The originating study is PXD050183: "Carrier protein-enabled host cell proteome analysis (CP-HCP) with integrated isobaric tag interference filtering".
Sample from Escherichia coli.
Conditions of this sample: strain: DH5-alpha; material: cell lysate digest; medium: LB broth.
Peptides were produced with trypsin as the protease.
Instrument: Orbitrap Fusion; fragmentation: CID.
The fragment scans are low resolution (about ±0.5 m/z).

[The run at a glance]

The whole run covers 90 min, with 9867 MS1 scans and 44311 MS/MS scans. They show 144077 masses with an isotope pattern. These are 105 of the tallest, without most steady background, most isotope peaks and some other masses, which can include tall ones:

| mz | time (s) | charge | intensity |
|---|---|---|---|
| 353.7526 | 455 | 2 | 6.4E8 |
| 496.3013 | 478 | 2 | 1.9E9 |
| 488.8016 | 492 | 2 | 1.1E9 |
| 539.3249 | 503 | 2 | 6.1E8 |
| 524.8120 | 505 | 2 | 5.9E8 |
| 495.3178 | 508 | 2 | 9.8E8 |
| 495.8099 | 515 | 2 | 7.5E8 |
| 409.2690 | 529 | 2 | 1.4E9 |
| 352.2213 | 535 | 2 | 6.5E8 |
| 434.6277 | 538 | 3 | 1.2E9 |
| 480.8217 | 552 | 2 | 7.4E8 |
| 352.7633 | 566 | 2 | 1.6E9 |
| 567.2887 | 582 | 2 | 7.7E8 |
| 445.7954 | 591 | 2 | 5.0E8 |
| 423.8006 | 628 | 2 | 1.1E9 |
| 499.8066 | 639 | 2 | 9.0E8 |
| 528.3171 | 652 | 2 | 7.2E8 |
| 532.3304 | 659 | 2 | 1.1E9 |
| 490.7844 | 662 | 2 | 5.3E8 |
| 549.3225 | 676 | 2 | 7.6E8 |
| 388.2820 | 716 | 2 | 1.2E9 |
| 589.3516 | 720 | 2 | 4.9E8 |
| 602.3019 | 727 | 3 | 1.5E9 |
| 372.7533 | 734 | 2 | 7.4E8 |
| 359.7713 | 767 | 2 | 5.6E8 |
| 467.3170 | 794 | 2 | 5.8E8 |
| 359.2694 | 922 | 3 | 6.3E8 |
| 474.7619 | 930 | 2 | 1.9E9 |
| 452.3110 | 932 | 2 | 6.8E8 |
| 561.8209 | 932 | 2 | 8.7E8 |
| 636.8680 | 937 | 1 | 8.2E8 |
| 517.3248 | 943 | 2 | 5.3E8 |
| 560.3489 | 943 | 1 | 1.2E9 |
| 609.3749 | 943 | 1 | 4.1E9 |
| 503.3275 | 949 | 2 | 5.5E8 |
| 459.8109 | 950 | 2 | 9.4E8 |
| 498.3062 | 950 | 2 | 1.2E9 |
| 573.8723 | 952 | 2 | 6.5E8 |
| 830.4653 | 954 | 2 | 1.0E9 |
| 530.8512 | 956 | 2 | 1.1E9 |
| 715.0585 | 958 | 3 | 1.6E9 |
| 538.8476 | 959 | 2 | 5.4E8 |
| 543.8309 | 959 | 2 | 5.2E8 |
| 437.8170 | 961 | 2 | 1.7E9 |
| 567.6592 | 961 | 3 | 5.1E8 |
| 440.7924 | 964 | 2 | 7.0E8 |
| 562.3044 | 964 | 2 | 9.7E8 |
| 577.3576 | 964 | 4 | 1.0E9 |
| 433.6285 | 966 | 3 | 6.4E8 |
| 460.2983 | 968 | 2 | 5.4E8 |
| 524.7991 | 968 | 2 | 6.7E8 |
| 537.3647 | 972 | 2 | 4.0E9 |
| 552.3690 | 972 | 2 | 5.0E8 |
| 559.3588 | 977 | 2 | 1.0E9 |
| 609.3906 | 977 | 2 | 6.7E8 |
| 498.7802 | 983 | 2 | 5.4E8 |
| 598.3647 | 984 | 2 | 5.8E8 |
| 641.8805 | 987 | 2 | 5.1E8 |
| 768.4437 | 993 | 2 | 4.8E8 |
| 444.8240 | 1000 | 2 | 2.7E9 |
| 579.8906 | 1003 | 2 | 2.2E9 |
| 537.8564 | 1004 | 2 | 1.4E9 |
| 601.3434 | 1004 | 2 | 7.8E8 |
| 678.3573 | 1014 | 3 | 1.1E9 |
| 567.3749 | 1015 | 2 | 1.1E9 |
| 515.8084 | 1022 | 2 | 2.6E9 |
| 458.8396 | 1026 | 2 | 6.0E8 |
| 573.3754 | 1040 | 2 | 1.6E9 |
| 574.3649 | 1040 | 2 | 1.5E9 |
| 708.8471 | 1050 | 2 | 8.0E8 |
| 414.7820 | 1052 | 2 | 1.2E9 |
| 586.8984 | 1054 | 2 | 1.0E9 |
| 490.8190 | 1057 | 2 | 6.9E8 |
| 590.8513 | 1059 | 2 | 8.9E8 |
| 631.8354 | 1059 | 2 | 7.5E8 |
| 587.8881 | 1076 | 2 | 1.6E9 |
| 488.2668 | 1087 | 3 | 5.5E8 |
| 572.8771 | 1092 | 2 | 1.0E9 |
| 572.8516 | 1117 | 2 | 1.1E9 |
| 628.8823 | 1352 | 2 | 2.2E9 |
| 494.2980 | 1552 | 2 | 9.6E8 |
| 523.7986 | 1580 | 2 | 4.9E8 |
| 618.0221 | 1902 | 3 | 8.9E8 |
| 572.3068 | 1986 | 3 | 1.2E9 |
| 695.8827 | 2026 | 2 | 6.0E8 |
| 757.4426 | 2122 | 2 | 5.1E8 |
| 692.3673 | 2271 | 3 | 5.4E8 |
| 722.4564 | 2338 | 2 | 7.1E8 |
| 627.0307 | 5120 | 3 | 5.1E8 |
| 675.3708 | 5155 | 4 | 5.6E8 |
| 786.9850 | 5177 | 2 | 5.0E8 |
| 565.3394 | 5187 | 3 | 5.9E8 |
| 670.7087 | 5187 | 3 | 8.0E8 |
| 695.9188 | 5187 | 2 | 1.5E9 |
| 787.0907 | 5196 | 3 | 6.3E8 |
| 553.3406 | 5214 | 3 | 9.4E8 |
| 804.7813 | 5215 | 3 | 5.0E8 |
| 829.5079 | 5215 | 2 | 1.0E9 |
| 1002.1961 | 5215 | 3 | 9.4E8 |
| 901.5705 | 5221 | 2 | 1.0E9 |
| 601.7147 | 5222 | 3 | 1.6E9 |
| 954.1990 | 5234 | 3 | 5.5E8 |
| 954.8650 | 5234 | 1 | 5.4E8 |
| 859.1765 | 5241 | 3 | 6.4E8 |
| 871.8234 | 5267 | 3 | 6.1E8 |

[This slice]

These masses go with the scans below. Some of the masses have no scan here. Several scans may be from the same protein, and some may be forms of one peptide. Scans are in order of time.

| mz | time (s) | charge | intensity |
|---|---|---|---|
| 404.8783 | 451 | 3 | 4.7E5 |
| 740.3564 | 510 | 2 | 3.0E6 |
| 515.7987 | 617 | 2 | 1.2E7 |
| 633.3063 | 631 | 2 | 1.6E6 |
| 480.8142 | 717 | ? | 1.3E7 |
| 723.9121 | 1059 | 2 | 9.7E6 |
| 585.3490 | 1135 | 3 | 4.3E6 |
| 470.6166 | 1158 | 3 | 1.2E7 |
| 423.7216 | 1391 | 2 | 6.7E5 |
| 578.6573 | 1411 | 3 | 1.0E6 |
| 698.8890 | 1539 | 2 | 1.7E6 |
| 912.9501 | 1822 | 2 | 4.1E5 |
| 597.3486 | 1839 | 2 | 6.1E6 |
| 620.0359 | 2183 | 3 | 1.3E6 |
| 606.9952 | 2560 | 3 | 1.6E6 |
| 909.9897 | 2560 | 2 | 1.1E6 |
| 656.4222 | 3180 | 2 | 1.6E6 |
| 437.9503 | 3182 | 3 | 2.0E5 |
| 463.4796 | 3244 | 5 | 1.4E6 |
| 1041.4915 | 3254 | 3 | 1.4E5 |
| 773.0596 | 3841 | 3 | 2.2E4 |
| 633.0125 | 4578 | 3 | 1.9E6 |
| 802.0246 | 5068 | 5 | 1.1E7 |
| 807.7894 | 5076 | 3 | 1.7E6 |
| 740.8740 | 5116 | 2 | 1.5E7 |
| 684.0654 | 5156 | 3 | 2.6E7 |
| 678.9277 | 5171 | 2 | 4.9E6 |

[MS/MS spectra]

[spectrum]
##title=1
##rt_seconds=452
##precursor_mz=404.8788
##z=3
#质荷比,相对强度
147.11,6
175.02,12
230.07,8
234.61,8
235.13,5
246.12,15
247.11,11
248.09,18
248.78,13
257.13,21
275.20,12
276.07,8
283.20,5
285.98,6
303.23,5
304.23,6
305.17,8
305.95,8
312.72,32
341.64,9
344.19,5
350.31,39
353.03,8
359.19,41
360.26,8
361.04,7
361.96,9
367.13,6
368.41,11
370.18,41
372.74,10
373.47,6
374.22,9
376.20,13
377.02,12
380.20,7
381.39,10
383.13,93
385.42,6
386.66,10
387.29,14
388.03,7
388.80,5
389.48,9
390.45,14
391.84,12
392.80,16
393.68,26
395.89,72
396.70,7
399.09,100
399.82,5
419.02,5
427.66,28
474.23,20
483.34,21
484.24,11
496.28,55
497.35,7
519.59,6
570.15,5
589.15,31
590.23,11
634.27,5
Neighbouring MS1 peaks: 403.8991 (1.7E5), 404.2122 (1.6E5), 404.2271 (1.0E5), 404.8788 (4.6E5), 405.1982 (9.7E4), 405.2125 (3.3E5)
Possible peptides: {"[+229.1629]-EHQDDLAR": "secure, 99%"}
Assigned peaks: 175.02 is y1, 246.12 is y2, 474.23 is y4, 589.15 is y5, 496.28 is b2, 248.78 is b2(2+), 312.72 is b3(2+), 370.18 is b4(2+), 359.19 is y3 or b1, 427.66 is b5(2+) or y7(2+), 399.09 is precursor-H2O(3+), 497.35 is b2 13C, 590.23 is y5 13C

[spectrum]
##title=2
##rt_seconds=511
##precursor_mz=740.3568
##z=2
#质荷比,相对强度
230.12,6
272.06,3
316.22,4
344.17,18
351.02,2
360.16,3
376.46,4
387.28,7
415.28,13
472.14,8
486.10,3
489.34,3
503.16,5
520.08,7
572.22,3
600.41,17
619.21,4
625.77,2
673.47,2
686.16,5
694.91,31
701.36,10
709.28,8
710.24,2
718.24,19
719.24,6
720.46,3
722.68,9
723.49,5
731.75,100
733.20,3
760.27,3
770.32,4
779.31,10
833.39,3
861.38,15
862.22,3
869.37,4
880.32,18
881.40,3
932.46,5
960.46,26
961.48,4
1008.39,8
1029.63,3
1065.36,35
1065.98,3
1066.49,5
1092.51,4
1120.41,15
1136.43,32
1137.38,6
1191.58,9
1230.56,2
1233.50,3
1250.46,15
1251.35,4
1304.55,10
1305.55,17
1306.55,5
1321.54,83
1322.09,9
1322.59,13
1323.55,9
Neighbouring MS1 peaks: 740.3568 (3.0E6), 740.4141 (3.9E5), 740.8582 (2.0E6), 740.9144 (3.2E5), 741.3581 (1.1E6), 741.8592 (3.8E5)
Possible peptides: {"[+229.1629]-NAGQTC[+57.0215]VC[+57.0215]ANR": "secure, 99%"}
Assigned peaks: 360.16 is y3, 520.08 is y4, 619.21 is y5, 779.31 is y6, 880.32 is y7, 1008.39 is y8, 1065.36 is y9, 1136.43 is y10, 344.17 is b1, 415.28 is b2, 472.14 is b3, 600.41 is b4, 701.36 is b5, 861.38 is b6, 960.46 is b7, 1120.41 is b8, 1191.58 is b9, 1305.55 is b10, 272.06 is y2-NH3, 503.16 is y4-NH3, 316.22 is a1, 387.28 is a2, 572.22 is a4, 833.39 is a6, 932.46 is a7, 1092.51 is a8, 731.75 is precursor-H2O(2+), 862.22 is b6 13C, 881.40 is y7 13C, 961.48 is b7 13C, 1137.38 is y10 13C, 1306.55 is b10 13C

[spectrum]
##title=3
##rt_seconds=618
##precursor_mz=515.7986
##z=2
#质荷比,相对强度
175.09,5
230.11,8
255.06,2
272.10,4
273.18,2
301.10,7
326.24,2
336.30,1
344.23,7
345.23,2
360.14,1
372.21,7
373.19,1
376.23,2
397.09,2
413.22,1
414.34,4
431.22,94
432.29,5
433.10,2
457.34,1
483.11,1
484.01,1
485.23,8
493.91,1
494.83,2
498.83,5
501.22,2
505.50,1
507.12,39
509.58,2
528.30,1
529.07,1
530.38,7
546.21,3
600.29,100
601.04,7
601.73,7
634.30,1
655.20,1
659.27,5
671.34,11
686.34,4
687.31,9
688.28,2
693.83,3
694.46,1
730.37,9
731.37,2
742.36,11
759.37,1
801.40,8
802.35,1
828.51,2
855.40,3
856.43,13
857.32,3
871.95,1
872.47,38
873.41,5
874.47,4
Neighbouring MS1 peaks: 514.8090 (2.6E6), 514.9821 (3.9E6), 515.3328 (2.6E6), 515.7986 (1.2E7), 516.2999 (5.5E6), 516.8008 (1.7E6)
Possible peptides: {"[+229.1629]-AAIDAANR": "secure, 99%"}
Assigned peaks: 175.09 is y1, 431.22 is y4, 546.21 is y5, 659.27 is y6, 730.37 is y7, 301.10 is b1, 372.21 is b2, 485.23 is b3, 600.29 is b4, 671.34 is b5, 742.36 is b6, 856.43 is b7, 272.10 is y2-NH3, 344.23 is a2, 507.12 is precursor-H2O(2+), 373.19 is b2 13C, 432.29 is y4 13C, 731.37 is y7 13C, 857.32 is b7 13C

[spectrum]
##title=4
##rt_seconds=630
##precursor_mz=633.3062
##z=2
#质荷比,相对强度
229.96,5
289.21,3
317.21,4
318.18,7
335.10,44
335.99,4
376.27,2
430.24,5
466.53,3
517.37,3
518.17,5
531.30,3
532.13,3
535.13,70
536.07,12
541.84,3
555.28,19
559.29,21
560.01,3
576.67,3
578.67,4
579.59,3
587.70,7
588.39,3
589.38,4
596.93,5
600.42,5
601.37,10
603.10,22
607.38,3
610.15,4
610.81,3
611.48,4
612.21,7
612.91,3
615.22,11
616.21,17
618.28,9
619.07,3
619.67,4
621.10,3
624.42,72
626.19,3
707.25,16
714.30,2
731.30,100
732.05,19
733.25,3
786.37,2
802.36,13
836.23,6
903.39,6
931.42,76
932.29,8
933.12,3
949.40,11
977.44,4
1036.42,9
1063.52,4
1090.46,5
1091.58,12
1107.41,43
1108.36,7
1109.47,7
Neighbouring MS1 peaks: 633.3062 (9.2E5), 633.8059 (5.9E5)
Possible peptides: {"[+229.1629]-SLEGDAEC[+57.0215]R": "secure, 99%"}
Assigned peaks: 335.10 is y2, 535.13 is y4, 707.25 is y6, 836.23 is y7, 949.40 is y8, 317.21 is b1, 430.24 is b2, 559.29 is b3, 616.21 is b4, 731.30 is b5, 802.36 is b6, 931.42 is b7, 1091.58 is b8, 318.18 is y2-NH3, 518.17 is y4-NH3, 289.21 is a1, 531.30 is a3, 903.39 is a7, 624.42 is precursor-H2O(2+), 536.07 is y4 13C

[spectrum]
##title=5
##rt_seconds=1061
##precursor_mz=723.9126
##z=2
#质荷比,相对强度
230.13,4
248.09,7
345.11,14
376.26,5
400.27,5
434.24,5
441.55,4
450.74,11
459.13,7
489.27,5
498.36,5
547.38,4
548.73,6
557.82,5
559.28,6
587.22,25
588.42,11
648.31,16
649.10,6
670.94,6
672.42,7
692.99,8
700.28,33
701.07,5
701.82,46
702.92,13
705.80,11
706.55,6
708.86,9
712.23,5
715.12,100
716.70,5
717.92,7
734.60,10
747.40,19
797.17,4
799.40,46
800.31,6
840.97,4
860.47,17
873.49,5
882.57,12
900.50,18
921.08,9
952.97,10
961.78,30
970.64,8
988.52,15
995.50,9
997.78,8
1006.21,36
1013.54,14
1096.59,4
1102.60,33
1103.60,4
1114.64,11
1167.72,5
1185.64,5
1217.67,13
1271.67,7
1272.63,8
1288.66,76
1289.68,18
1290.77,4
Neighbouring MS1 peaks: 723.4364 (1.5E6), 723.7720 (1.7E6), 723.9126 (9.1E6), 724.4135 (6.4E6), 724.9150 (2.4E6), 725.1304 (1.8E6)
Possible peptides: {"[+229.1629]-DNQIVTLTASR": "secure, 99%"}
Assigned peaks: 434.24 is y4, 547.38 is y5, 648.31 is y6, 747.40 is y7, 860.47 is y8, 988.52 is y9, 1102.60 is y10, 345.11 is b1, 459.13 is b2, 587.22 is b3, 700.28 is b4, 799.40 is b5, 900.50 is b6, 1013.54 is b7, 1114.64 is b8, 1185.64 is b9, 1272.63 is b10, 970.64 is y9-H2O, 882.57 is b6-H2O, 995.50 is b7-H2O, 1096.59 is b8-H2O, 1167.72 is b9-H2O, 559.28 is a3, 672.42 is a4, 715.12 is precursor-H2O(2+), 588.42 is b3 13C, 800.31 is b5 13C, 1103.60 is y10 13C

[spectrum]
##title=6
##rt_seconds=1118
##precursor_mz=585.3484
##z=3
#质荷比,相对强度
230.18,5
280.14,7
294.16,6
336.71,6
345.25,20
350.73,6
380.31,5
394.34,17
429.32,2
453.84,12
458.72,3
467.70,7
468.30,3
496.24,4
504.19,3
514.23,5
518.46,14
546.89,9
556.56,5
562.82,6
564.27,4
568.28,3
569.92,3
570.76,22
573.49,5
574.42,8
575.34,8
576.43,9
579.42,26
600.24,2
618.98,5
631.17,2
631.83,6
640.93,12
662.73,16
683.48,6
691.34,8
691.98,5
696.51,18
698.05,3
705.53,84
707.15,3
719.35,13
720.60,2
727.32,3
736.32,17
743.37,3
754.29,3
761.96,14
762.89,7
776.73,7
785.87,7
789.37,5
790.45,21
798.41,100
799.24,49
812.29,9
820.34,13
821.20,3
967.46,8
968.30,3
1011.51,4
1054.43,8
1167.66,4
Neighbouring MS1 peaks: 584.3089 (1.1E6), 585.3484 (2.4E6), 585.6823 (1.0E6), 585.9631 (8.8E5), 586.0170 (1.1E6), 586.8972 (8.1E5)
Possible peptides: {"[+229.1629]-K[+229.1629]LSFTGSTEIGR": "secure, 99%"}
Assigned peaks: 345.25 is y3, 575.34 is y5, 719.35 is y7, 820.34 is y8, 967.46 is y9, 1054.43 is y10, 1167.66 is y11, 294.16 is b1(2+), 350.73 is b2(2+), 394.34 is b3(2+), 518.46 is b5(2+), 546.89 is b6(2+), 640.93 is b8(2+), 705.53 is b9(2+), 761.96 is b10(2+), 790.45 is b11(2+), 683.48 is b2-NH3, 696.51 is b9-H2O(2+), 579.42 is precursor-H2O(3+), 821.20 is y8 13C, 968.30 is y9 13C

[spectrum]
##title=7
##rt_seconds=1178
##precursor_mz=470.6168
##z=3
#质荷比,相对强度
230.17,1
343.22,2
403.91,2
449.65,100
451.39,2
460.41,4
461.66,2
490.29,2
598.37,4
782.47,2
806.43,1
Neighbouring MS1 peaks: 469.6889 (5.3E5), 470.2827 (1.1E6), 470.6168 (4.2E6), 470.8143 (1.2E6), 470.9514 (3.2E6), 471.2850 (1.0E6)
Possible peptides: {"[+229.1629]-LFLGVC[+57.0215]DK[+229.1629]": "favoured, 65%"}
Assigned peaks: 343.22 is b1, 490.29 is b2, 460.41 is b6(2+)

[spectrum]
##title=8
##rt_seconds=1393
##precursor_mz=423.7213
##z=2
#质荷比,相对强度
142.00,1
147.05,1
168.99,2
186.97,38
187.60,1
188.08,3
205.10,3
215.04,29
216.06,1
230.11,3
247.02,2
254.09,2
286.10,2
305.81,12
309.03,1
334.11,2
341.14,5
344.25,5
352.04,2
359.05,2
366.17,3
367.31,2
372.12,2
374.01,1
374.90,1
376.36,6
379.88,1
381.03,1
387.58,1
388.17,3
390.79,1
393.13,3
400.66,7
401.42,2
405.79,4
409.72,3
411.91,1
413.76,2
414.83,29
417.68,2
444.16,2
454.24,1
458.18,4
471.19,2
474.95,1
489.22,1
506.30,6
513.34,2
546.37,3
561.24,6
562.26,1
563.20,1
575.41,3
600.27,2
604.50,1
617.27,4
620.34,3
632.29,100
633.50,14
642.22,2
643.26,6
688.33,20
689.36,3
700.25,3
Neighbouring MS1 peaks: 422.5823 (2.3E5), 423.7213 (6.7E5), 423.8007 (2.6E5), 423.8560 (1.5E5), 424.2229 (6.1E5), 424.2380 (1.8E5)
Possible peptides: unknown

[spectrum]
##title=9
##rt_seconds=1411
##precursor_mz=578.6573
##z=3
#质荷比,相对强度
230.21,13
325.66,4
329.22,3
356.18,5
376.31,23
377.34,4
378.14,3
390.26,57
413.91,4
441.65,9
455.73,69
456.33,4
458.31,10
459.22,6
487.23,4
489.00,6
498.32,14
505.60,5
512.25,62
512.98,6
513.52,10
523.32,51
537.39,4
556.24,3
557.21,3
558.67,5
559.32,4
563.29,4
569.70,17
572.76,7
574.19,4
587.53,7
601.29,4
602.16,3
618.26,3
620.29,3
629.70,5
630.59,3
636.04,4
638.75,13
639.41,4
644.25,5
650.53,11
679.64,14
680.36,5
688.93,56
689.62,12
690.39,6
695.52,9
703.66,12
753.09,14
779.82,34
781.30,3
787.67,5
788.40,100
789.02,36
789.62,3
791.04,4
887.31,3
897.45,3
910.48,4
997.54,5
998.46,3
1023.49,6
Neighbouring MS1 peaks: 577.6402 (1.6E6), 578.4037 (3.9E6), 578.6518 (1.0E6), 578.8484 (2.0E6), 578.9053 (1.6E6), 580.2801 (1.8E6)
Possible peptides: {"[+229.1629]-VEEHIADALEK[+229.1629], carrying a sodium ion in place of a proton (+21.982 Da) at an undetermined site": "probable, 90%"}
Assigned peaks: 376.31 is y1, 689.62 is y4, 413.91 is y5(2+), 897.45 is y6, 638.75 is y9(2+), 703.66 is y10(2+), 329.22 is b1, 458.31 is b2, 587.53 is b3, 523.32 is b7(2+), 377.34 is y1 13C

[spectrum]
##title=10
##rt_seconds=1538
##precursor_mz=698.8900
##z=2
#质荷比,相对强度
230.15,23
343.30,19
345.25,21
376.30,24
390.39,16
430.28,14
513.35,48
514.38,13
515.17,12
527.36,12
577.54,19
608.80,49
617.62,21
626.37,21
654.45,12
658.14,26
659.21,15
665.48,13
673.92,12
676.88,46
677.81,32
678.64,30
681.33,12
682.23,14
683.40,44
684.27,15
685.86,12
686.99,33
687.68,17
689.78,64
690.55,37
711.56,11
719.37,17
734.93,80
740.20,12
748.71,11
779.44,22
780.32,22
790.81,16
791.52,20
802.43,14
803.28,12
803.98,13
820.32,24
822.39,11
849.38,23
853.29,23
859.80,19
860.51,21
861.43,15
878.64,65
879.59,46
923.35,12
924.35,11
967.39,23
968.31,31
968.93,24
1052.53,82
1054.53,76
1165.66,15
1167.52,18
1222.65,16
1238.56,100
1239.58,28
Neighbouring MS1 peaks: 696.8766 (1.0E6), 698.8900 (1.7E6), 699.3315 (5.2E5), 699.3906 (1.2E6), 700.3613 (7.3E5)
Relative to scan 6, this peptide measures about 357.26 Da lighter. Recurring here: scan 6's y3, y7, y8, y9 and y10.
Possible peptides: {"[+229.1629]-LSFTGSTEIGR": "secure, 99%"}
Assigned peaks: 345.25 is y3, 719.37 is y7, 820.32 is y8, 967.39 is y9, 1054.53 is y10, 343.30 is b1, 430.28 is b2, 577.54 is b3, 822.39 is b6, 923.35 is b7, 1052.53 is b8, 1165.66 is b9, 1222.65 is b10, 802.43 is y8-H2O, 689.78 is precursor-H2O(2+)

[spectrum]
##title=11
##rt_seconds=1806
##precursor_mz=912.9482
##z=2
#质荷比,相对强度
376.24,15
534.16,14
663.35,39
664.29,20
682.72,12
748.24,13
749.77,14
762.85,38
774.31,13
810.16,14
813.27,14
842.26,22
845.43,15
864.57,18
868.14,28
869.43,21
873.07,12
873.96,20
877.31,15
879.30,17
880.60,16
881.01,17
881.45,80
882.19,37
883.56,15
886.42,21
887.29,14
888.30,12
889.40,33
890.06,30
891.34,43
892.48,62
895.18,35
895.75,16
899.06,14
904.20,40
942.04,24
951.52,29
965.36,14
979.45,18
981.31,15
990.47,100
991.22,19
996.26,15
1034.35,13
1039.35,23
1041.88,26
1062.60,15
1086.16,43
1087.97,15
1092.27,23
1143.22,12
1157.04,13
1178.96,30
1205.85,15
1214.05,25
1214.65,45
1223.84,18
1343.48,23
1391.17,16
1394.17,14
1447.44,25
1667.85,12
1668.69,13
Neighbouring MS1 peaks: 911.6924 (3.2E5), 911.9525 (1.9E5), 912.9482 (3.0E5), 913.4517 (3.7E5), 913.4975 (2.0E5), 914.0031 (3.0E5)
Possible peptides: no reliable match

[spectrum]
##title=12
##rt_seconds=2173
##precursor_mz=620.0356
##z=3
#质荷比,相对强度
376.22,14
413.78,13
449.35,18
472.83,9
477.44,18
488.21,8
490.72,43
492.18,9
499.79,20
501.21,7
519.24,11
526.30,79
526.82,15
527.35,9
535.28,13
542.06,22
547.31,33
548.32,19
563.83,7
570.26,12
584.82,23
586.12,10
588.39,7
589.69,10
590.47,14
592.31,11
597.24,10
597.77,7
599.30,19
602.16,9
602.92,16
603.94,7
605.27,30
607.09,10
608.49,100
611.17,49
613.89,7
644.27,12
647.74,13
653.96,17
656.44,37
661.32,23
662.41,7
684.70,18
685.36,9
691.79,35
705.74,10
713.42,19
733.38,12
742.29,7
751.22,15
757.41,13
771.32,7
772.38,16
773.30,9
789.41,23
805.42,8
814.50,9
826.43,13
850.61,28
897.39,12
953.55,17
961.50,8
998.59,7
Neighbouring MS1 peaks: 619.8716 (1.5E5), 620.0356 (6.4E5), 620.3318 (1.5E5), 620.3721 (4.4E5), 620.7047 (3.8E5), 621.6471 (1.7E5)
Possible peptides: {"[+229.1629]-ADIAIIATAQNGNK[+229.1629]": "secure, 99%"}
Assigned peaks: 376.22 is y1, 547.31 is y3, 661.32 is y4, 789.41 is y5, 961.50 is y7, 713.42 is b5, 826.43 is b6, 449.35 is b7(2+), 998.59 is b8, 499.79 is b8(2+), 535.28 is b9(2+), 599.30 is b10(2+), 656.44 is b11(2+), 771.32 is y5-H2O, 772.38 is y5-NH3, 490.72 is b8-H2O(2+), 526.30 is b9-H2O(2+), 501.21 is a3, 662.41 is y4 13C, 773.30 is y5-NH3 13C

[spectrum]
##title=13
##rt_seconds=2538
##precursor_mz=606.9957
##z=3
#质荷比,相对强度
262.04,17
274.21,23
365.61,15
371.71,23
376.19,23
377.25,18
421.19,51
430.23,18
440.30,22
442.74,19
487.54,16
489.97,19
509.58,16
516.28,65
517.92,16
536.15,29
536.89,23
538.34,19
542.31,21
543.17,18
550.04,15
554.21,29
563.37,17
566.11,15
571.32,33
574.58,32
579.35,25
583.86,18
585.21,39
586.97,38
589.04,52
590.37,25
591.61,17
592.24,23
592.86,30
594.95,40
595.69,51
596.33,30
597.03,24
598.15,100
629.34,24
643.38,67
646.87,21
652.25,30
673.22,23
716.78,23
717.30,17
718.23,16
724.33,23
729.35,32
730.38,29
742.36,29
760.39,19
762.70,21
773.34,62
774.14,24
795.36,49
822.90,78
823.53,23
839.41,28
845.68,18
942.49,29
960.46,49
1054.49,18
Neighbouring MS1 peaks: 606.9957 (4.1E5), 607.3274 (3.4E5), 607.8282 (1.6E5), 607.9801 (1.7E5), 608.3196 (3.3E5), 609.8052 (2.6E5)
Possible peptides: {"[+229.1629]-EVSQSVDDTIELVR": "probable, 90%"}
Assigned peaks: 274.21 is y2, 516.28 is y4, 629.34 is y5, 960.46 is y8, 673.22 is b4, 760.39 is b5, 595.69 is b9(2+), 652.25 is b10(2+), 716.78 is b11(2+), 773.34 is b12(2+), 822.90 is b13(2+), 440.30 is b2-H2O, 742.36 is b5-H2O, 586.97 is b9-H2O(2+), 643.38 is b10-H2O(2+), 430.23 is a2 or b6(2+)

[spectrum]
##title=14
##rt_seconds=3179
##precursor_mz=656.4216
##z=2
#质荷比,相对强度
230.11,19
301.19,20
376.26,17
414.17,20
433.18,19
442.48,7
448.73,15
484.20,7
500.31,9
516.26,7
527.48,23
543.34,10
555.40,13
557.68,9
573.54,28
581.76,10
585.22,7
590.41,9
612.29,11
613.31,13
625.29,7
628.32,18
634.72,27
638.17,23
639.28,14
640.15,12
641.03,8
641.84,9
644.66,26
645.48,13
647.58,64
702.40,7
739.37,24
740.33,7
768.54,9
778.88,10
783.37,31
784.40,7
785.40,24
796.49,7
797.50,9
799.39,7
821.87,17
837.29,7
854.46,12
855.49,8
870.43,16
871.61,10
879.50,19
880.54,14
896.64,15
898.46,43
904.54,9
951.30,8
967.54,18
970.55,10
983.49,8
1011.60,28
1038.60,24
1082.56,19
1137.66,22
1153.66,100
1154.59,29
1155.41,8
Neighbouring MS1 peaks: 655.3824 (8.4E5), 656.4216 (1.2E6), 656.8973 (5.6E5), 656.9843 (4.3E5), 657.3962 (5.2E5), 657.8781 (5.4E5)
Possible peptides: {"[+229.1629]-AILQQIAAVR": "secure, 99%"}
Assigned peaks: 785.40 is y7, 898.46 is y8, 1011.60 is y9, 301.19 is b1, 414.17 is b2, 783.37 is b5, 896.64 is b6, 967.54 is b7, 1038.60 is b8, 1137.66 is b9, 879.50 is b6-NH3, 647.58 is precursor-H2O(2+), 784.40 is b5 13C, 880.54 is b6-NH3 13C

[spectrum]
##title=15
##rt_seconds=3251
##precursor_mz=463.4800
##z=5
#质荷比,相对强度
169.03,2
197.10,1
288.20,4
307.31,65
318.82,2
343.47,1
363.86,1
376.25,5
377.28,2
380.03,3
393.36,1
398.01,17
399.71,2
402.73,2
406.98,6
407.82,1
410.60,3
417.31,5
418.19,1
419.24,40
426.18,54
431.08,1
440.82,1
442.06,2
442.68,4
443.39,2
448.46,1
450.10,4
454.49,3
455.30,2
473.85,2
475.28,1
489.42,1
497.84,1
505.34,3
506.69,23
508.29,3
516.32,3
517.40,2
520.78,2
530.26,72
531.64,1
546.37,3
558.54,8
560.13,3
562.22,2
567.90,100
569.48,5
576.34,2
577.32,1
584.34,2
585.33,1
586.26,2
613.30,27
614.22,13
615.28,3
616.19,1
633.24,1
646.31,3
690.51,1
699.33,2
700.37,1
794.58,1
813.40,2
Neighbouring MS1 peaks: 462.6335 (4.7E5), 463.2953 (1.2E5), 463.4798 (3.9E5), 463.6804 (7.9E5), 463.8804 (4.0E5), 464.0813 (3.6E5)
Possible peptides: no reliable match

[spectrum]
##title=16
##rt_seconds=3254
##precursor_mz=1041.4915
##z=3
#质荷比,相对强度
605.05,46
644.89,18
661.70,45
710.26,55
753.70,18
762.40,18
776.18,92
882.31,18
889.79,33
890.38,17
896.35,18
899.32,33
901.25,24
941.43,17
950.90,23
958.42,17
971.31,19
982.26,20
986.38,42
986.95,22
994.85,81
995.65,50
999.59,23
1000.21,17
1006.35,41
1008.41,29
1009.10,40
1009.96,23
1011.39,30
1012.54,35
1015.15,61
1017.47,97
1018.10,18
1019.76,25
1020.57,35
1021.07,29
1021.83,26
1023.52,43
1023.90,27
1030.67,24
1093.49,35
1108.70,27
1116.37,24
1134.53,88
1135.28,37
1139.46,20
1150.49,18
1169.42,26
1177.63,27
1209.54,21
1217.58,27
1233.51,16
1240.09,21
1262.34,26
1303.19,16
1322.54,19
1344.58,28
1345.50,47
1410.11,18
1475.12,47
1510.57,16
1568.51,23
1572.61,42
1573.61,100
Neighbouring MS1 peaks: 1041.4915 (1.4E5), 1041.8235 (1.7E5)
Possible peptides: {"[+229.1629]-QANVQHDADNPMPMPIPEGAFAEEER": "probable, 90%"}
Assigned peaks: 1134.53 is y10, 1344.58 is y12, 1572.61 is y14, 901.25 is y16(2+), 958.42 is y17(2+), 1108.70 is y20(2+), 1093.49 is b8, 605.05 is b9(2+), 1322.54 is b10, 661.70 is b10(2+), 710.26 is b11(2+), 776.18 is b12(2+), 889.79 is b14(2+), 994.85 is b16(2+), 1345.50 is b23(2+), 1410.11 is b24(2+), 1475.12 is b25(2+), 1116.37 is y10-H2O

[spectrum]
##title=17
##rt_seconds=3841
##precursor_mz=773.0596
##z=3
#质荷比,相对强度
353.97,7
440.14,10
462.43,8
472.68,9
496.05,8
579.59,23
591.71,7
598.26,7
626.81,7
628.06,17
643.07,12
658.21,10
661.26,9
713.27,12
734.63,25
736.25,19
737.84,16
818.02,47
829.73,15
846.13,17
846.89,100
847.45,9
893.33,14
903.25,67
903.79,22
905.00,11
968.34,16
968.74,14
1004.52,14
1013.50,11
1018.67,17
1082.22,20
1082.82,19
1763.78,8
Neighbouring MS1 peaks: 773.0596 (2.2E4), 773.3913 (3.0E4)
Possible peptides: no peptide assigned

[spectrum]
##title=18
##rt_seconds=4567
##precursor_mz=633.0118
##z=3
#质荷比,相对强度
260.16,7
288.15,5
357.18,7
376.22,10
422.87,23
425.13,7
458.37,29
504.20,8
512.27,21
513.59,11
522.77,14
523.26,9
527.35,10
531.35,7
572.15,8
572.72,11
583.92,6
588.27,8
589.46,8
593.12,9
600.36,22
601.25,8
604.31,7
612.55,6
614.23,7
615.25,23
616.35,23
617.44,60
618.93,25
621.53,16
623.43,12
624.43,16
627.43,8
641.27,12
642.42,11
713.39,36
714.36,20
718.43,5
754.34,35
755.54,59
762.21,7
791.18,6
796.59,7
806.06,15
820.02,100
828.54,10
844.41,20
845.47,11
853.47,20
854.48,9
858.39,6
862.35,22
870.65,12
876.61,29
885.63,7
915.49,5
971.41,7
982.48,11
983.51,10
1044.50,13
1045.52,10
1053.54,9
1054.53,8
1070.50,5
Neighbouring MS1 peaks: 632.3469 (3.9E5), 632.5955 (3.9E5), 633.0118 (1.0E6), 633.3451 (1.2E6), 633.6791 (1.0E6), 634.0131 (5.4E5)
Possible peptides: {"[+229.1629]-GAANGLMAEVLESHIR": "secure, 99%"}
Assigned peaks: 288.15 is y2, 425.13 is y3, 512.27 is y4, 641.27 is y5, 754.34 is y6, 853.47 is y7, 982.48 is y8, 1053.54 is y9, 527.35 is y9(2+), 593.12 is y10(2+), 806.06 is y15(2+), 600.36 is b5, 713.39 is b6, 844.41 is b7, 915.49 is b8, 458.37 is b8(2+), 1044.50 is b9, 522.77 is b9(2+), 583.92 is y10-H2O(2+), 601.25 is b5 13C, 714.36 is b6 13C, 845.47 is b7 13C, 854.48 is y7 13C, 1045.52 is b9 13C

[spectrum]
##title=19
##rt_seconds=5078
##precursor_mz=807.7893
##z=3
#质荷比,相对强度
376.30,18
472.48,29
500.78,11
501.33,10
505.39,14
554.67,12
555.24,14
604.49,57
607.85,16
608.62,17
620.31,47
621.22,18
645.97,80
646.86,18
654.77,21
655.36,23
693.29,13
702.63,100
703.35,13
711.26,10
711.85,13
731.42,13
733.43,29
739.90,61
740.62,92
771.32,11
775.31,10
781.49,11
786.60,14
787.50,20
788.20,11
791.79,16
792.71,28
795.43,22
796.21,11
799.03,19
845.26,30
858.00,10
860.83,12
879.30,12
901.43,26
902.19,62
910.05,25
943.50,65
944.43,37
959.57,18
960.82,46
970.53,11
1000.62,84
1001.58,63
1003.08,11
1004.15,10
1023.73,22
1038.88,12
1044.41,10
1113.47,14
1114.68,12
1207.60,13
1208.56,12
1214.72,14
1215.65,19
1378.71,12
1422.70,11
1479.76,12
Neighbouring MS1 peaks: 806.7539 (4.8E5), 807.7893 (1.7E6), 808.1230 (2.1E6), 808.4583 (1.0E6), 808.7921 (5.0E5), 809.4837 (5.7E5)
Possible peptides: {"[+229.1629]-HIGDGLDNGVTIGPLIDEK[+229.1629]": "secure, 99%"}
Assigned peaks: 376.30 is y1, 505.39 is y2, 620.31 is y3, 733.43 is y4, 943.50 is y6, 472.48 is y6(2+), 1000.62 is y7, 500.78 is y7(2+), 1113.47 is y8, 1214.72 is y9, 607.85 is y9(2+), 555.24 is b9(2+), 1207.60 is b10, 604.49 is b10(2+), 654.77 is b11(2+), 711.85 is b12(2+), 739.90 is b13(2+), 845.26 is b15(2+), 901.43 is b16(2+), 1023.73 is b18(2+), 645.97 is b11-H2O(2+), 702.63 is b12-H2O(2+), 621.22 is y3 13C, 944.43 is y6 13C, 1001.58 is y7 13C, 1208.56 is b10 13C

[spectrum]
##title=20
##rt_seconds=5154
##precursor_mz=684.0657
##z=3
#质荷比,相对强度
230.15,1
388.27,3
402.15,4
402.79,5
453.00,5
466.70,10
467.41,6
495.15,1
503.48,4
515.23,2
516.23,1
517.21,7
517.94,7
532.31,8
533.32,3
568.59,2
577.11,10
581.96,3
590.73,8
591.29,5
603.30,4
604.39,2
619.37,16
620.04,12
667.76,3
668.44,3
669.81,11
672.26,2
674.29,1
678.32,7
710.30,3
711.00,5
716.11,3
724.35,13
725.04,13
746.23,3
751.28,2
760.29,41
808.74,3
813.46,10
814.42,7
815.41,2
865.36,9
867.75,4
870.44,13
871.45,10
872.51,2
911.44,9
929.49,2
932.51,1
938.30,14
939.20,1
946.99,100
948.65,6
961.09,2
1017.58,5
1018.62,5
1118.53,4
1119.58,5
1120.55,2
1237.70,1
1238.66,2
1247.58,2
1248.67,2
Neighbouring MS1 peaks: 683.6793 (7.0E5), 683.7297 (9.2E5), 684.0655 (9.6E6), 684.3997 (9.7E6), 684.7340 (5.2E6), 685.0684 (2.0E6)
Possible peptides: {"[+229.1629]-SK[+229.1629]EETFGPLAPLFR": "secure, 99%"}
Assigned peaks: 532.31 is y4, 603.30 is y5, 813.46 is y7, 870.44 is y8, 1017.58 is y9, 1118.53 is y10, 1247.58 is y11, 867.75 is y13(2+), 466.70 is b4(2+), 590.73 is b6(2+), 1237.70 is b7, 619.37 is b7(2+), 667.76 is b8(2+), 724.35 is b9(2+), 760.29 is b10(2+), 808.74 is b11(2+), 865.36 is b12(2+), 938.30 is b13(2+), 515.23 is y4-NH3, 678.32 is precursor-H2O(3+), 533.32 is y4 13C

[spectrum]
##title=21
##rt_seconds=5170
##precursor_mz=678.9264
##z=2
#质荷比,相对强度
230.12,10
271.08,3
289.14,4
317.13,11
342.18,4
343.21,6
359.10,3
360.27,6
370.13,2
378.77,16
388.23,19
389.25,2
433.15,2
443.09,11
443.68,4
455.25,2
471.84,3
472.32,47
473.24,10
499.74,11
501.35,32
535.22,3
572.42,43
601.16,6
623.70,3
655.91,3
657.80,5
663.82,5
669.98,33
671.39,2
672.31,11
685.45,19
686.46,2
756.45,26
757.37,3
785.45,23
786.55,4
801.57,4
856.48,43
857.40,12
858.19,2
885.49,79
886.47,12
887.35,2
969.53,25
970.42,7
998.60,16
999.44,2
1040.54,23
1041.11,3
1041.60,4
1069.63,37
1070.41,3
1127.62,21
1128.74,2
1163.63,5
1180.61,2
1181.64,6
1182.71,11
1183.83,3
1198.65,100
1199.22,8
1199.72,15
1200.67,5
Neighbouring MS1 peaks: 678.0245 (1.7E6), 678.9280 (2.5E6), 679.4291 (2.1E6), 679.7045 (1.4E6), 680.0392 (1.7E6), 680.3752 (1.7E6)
Possible peptides: {"[+229.1629]-SALALAELAIR": "secure, 99%"}
Assigned peaks: 359.10 is y3, 472.32 is y4, 672.31 is y6, 785.45 is y7, 856.48 is y8, 969.53 is y9, 1040.54 is y10, 317.13 is b1, 388.23 is b2, 501.35 is b3, 572.42 is b4, 685.45 is b5, 756.45 is b6, 885.49 is b7, 998.60 is b8, 1069.63 is b9, 1182.71 is b10, 271.08 is y2-NH3, 342.18 is y3-NH3, 455.25 is y4-NH3, 370.13 is b2-H2O, 289.14 is a1, 360.27 is a2, 669.98 is precursor-H2O(2+), 389.25 is b2 13C, 686.46 is b5 13C, 757.37 is b6 13C, 786.55 is y7 13C, 857.40 is y8 13C, 886.47 is b7 13C, 970.42 is y9 13C, 999.44 is b8 13C, 1183.83 is b10 13C

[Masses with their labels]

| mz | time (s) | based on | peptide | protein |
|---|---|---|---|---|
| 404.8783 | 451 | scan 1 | [+229.1629]-EHQDDLAR | gabD |
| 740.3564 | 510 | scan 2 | [+229.1629]-NAGQTC[+57.0215]VC[+57.0215]ANR | gabD |
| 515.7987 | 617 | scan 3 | [+229.1629]-AAIDAANR | gabD |
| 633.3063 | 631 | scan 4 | [+229.1629]-SLEGDAEC[+57.0215]R | frmR |
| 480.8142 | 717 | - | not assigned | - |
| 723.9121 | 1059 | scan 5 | [+229.1629]-DNQIVTLTASR | yajG |
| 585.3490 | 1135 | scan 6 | [+229.1629]-K[+229.1629]LSFTGSTEIGR | gabD |
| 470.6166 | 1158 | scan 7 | [+229.1629]-LFLGVC[+57.0215]DK[+229.1629] (uncertain) | edd, if the peptide is right |
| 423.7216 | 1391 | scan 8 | not assigned | - |
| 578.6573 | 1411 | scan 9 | [+229.1629]-VEEHIADALEK[+229.1629] with a sodium ion in place of a proton (+21.982 Da) (unlocalised) | gabD |
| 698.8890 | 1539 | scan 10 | [+229.1629]-LSFTGSTEIGR | gabD |
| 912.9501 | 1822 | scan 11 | not assigned | - |
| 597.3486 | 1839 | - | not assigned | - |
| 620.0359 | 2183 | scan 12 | [+229.1629]-ADIAIIATAQNGNK[+229.1629] | yajG |
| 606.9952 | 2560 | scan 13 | [+229.1629]-EVSQSVDDTIELVR | frmR |
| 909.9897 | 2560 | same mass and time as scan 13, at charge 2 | [+229.1629]-EVSQSVDDTIELVR | frmR |
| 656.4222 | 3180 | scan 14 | [+229.1629]-AILQQIAAVR | frmR |
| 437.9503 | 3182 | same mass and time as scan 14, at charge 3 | [+229.1629]-AILQQIAAVR | frmR |
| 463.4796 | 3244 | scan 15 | not assigned | - |
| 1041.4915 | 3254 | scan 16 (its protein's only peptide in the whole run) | [+229.1629]-QANVQHDADNPMPMPIPEGAFAEEER | yoaE (rests on one peptide) |
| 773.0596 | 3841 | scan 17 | not assigned | - |
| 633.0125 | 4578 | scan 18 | [+229.1629]-GAANGLMAEVLESHIR | frmR |
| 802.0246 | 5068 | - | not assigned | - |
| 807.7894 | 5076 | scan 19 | [+229.1629]-HIGDGLDNGVTIGPLIDEK[+229.1629] | gabD |
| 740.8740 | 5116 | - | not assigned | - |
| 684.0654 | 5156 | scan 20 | [+229.1629]-SK[+229.1629]EETFGPLAPLFR | gabD |
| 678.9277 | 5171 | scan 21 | [+229.1629]-SALALAELAIR | gabD |

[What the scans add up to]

- Scans 1, 2, 3, 6, 9, 10, 19, 20 and 21: 9 peptides of Succinate-semialdehyde dehydrogenase [NADP(+)] GabD (gabD, P25526). These scans cover residues 52-59, 85-92, 188-198, 228-239, 284-294, 317-335, 340-350 and 383-396 of its 482 residues.
- Scans 4, 13, 14 and 18: 4 peptides of Transcriptional repressor FrmR (frmR, Q8X5J3). These scans cover residues 28-62 and 74-87 of its 91 residues.
- Scans 5 and 12: 2 peptides of Uncharacterized lipoprotein YajG (yajG, P0ADA5). These scans cover residues 64-74 and 127-140 of its 192 residues.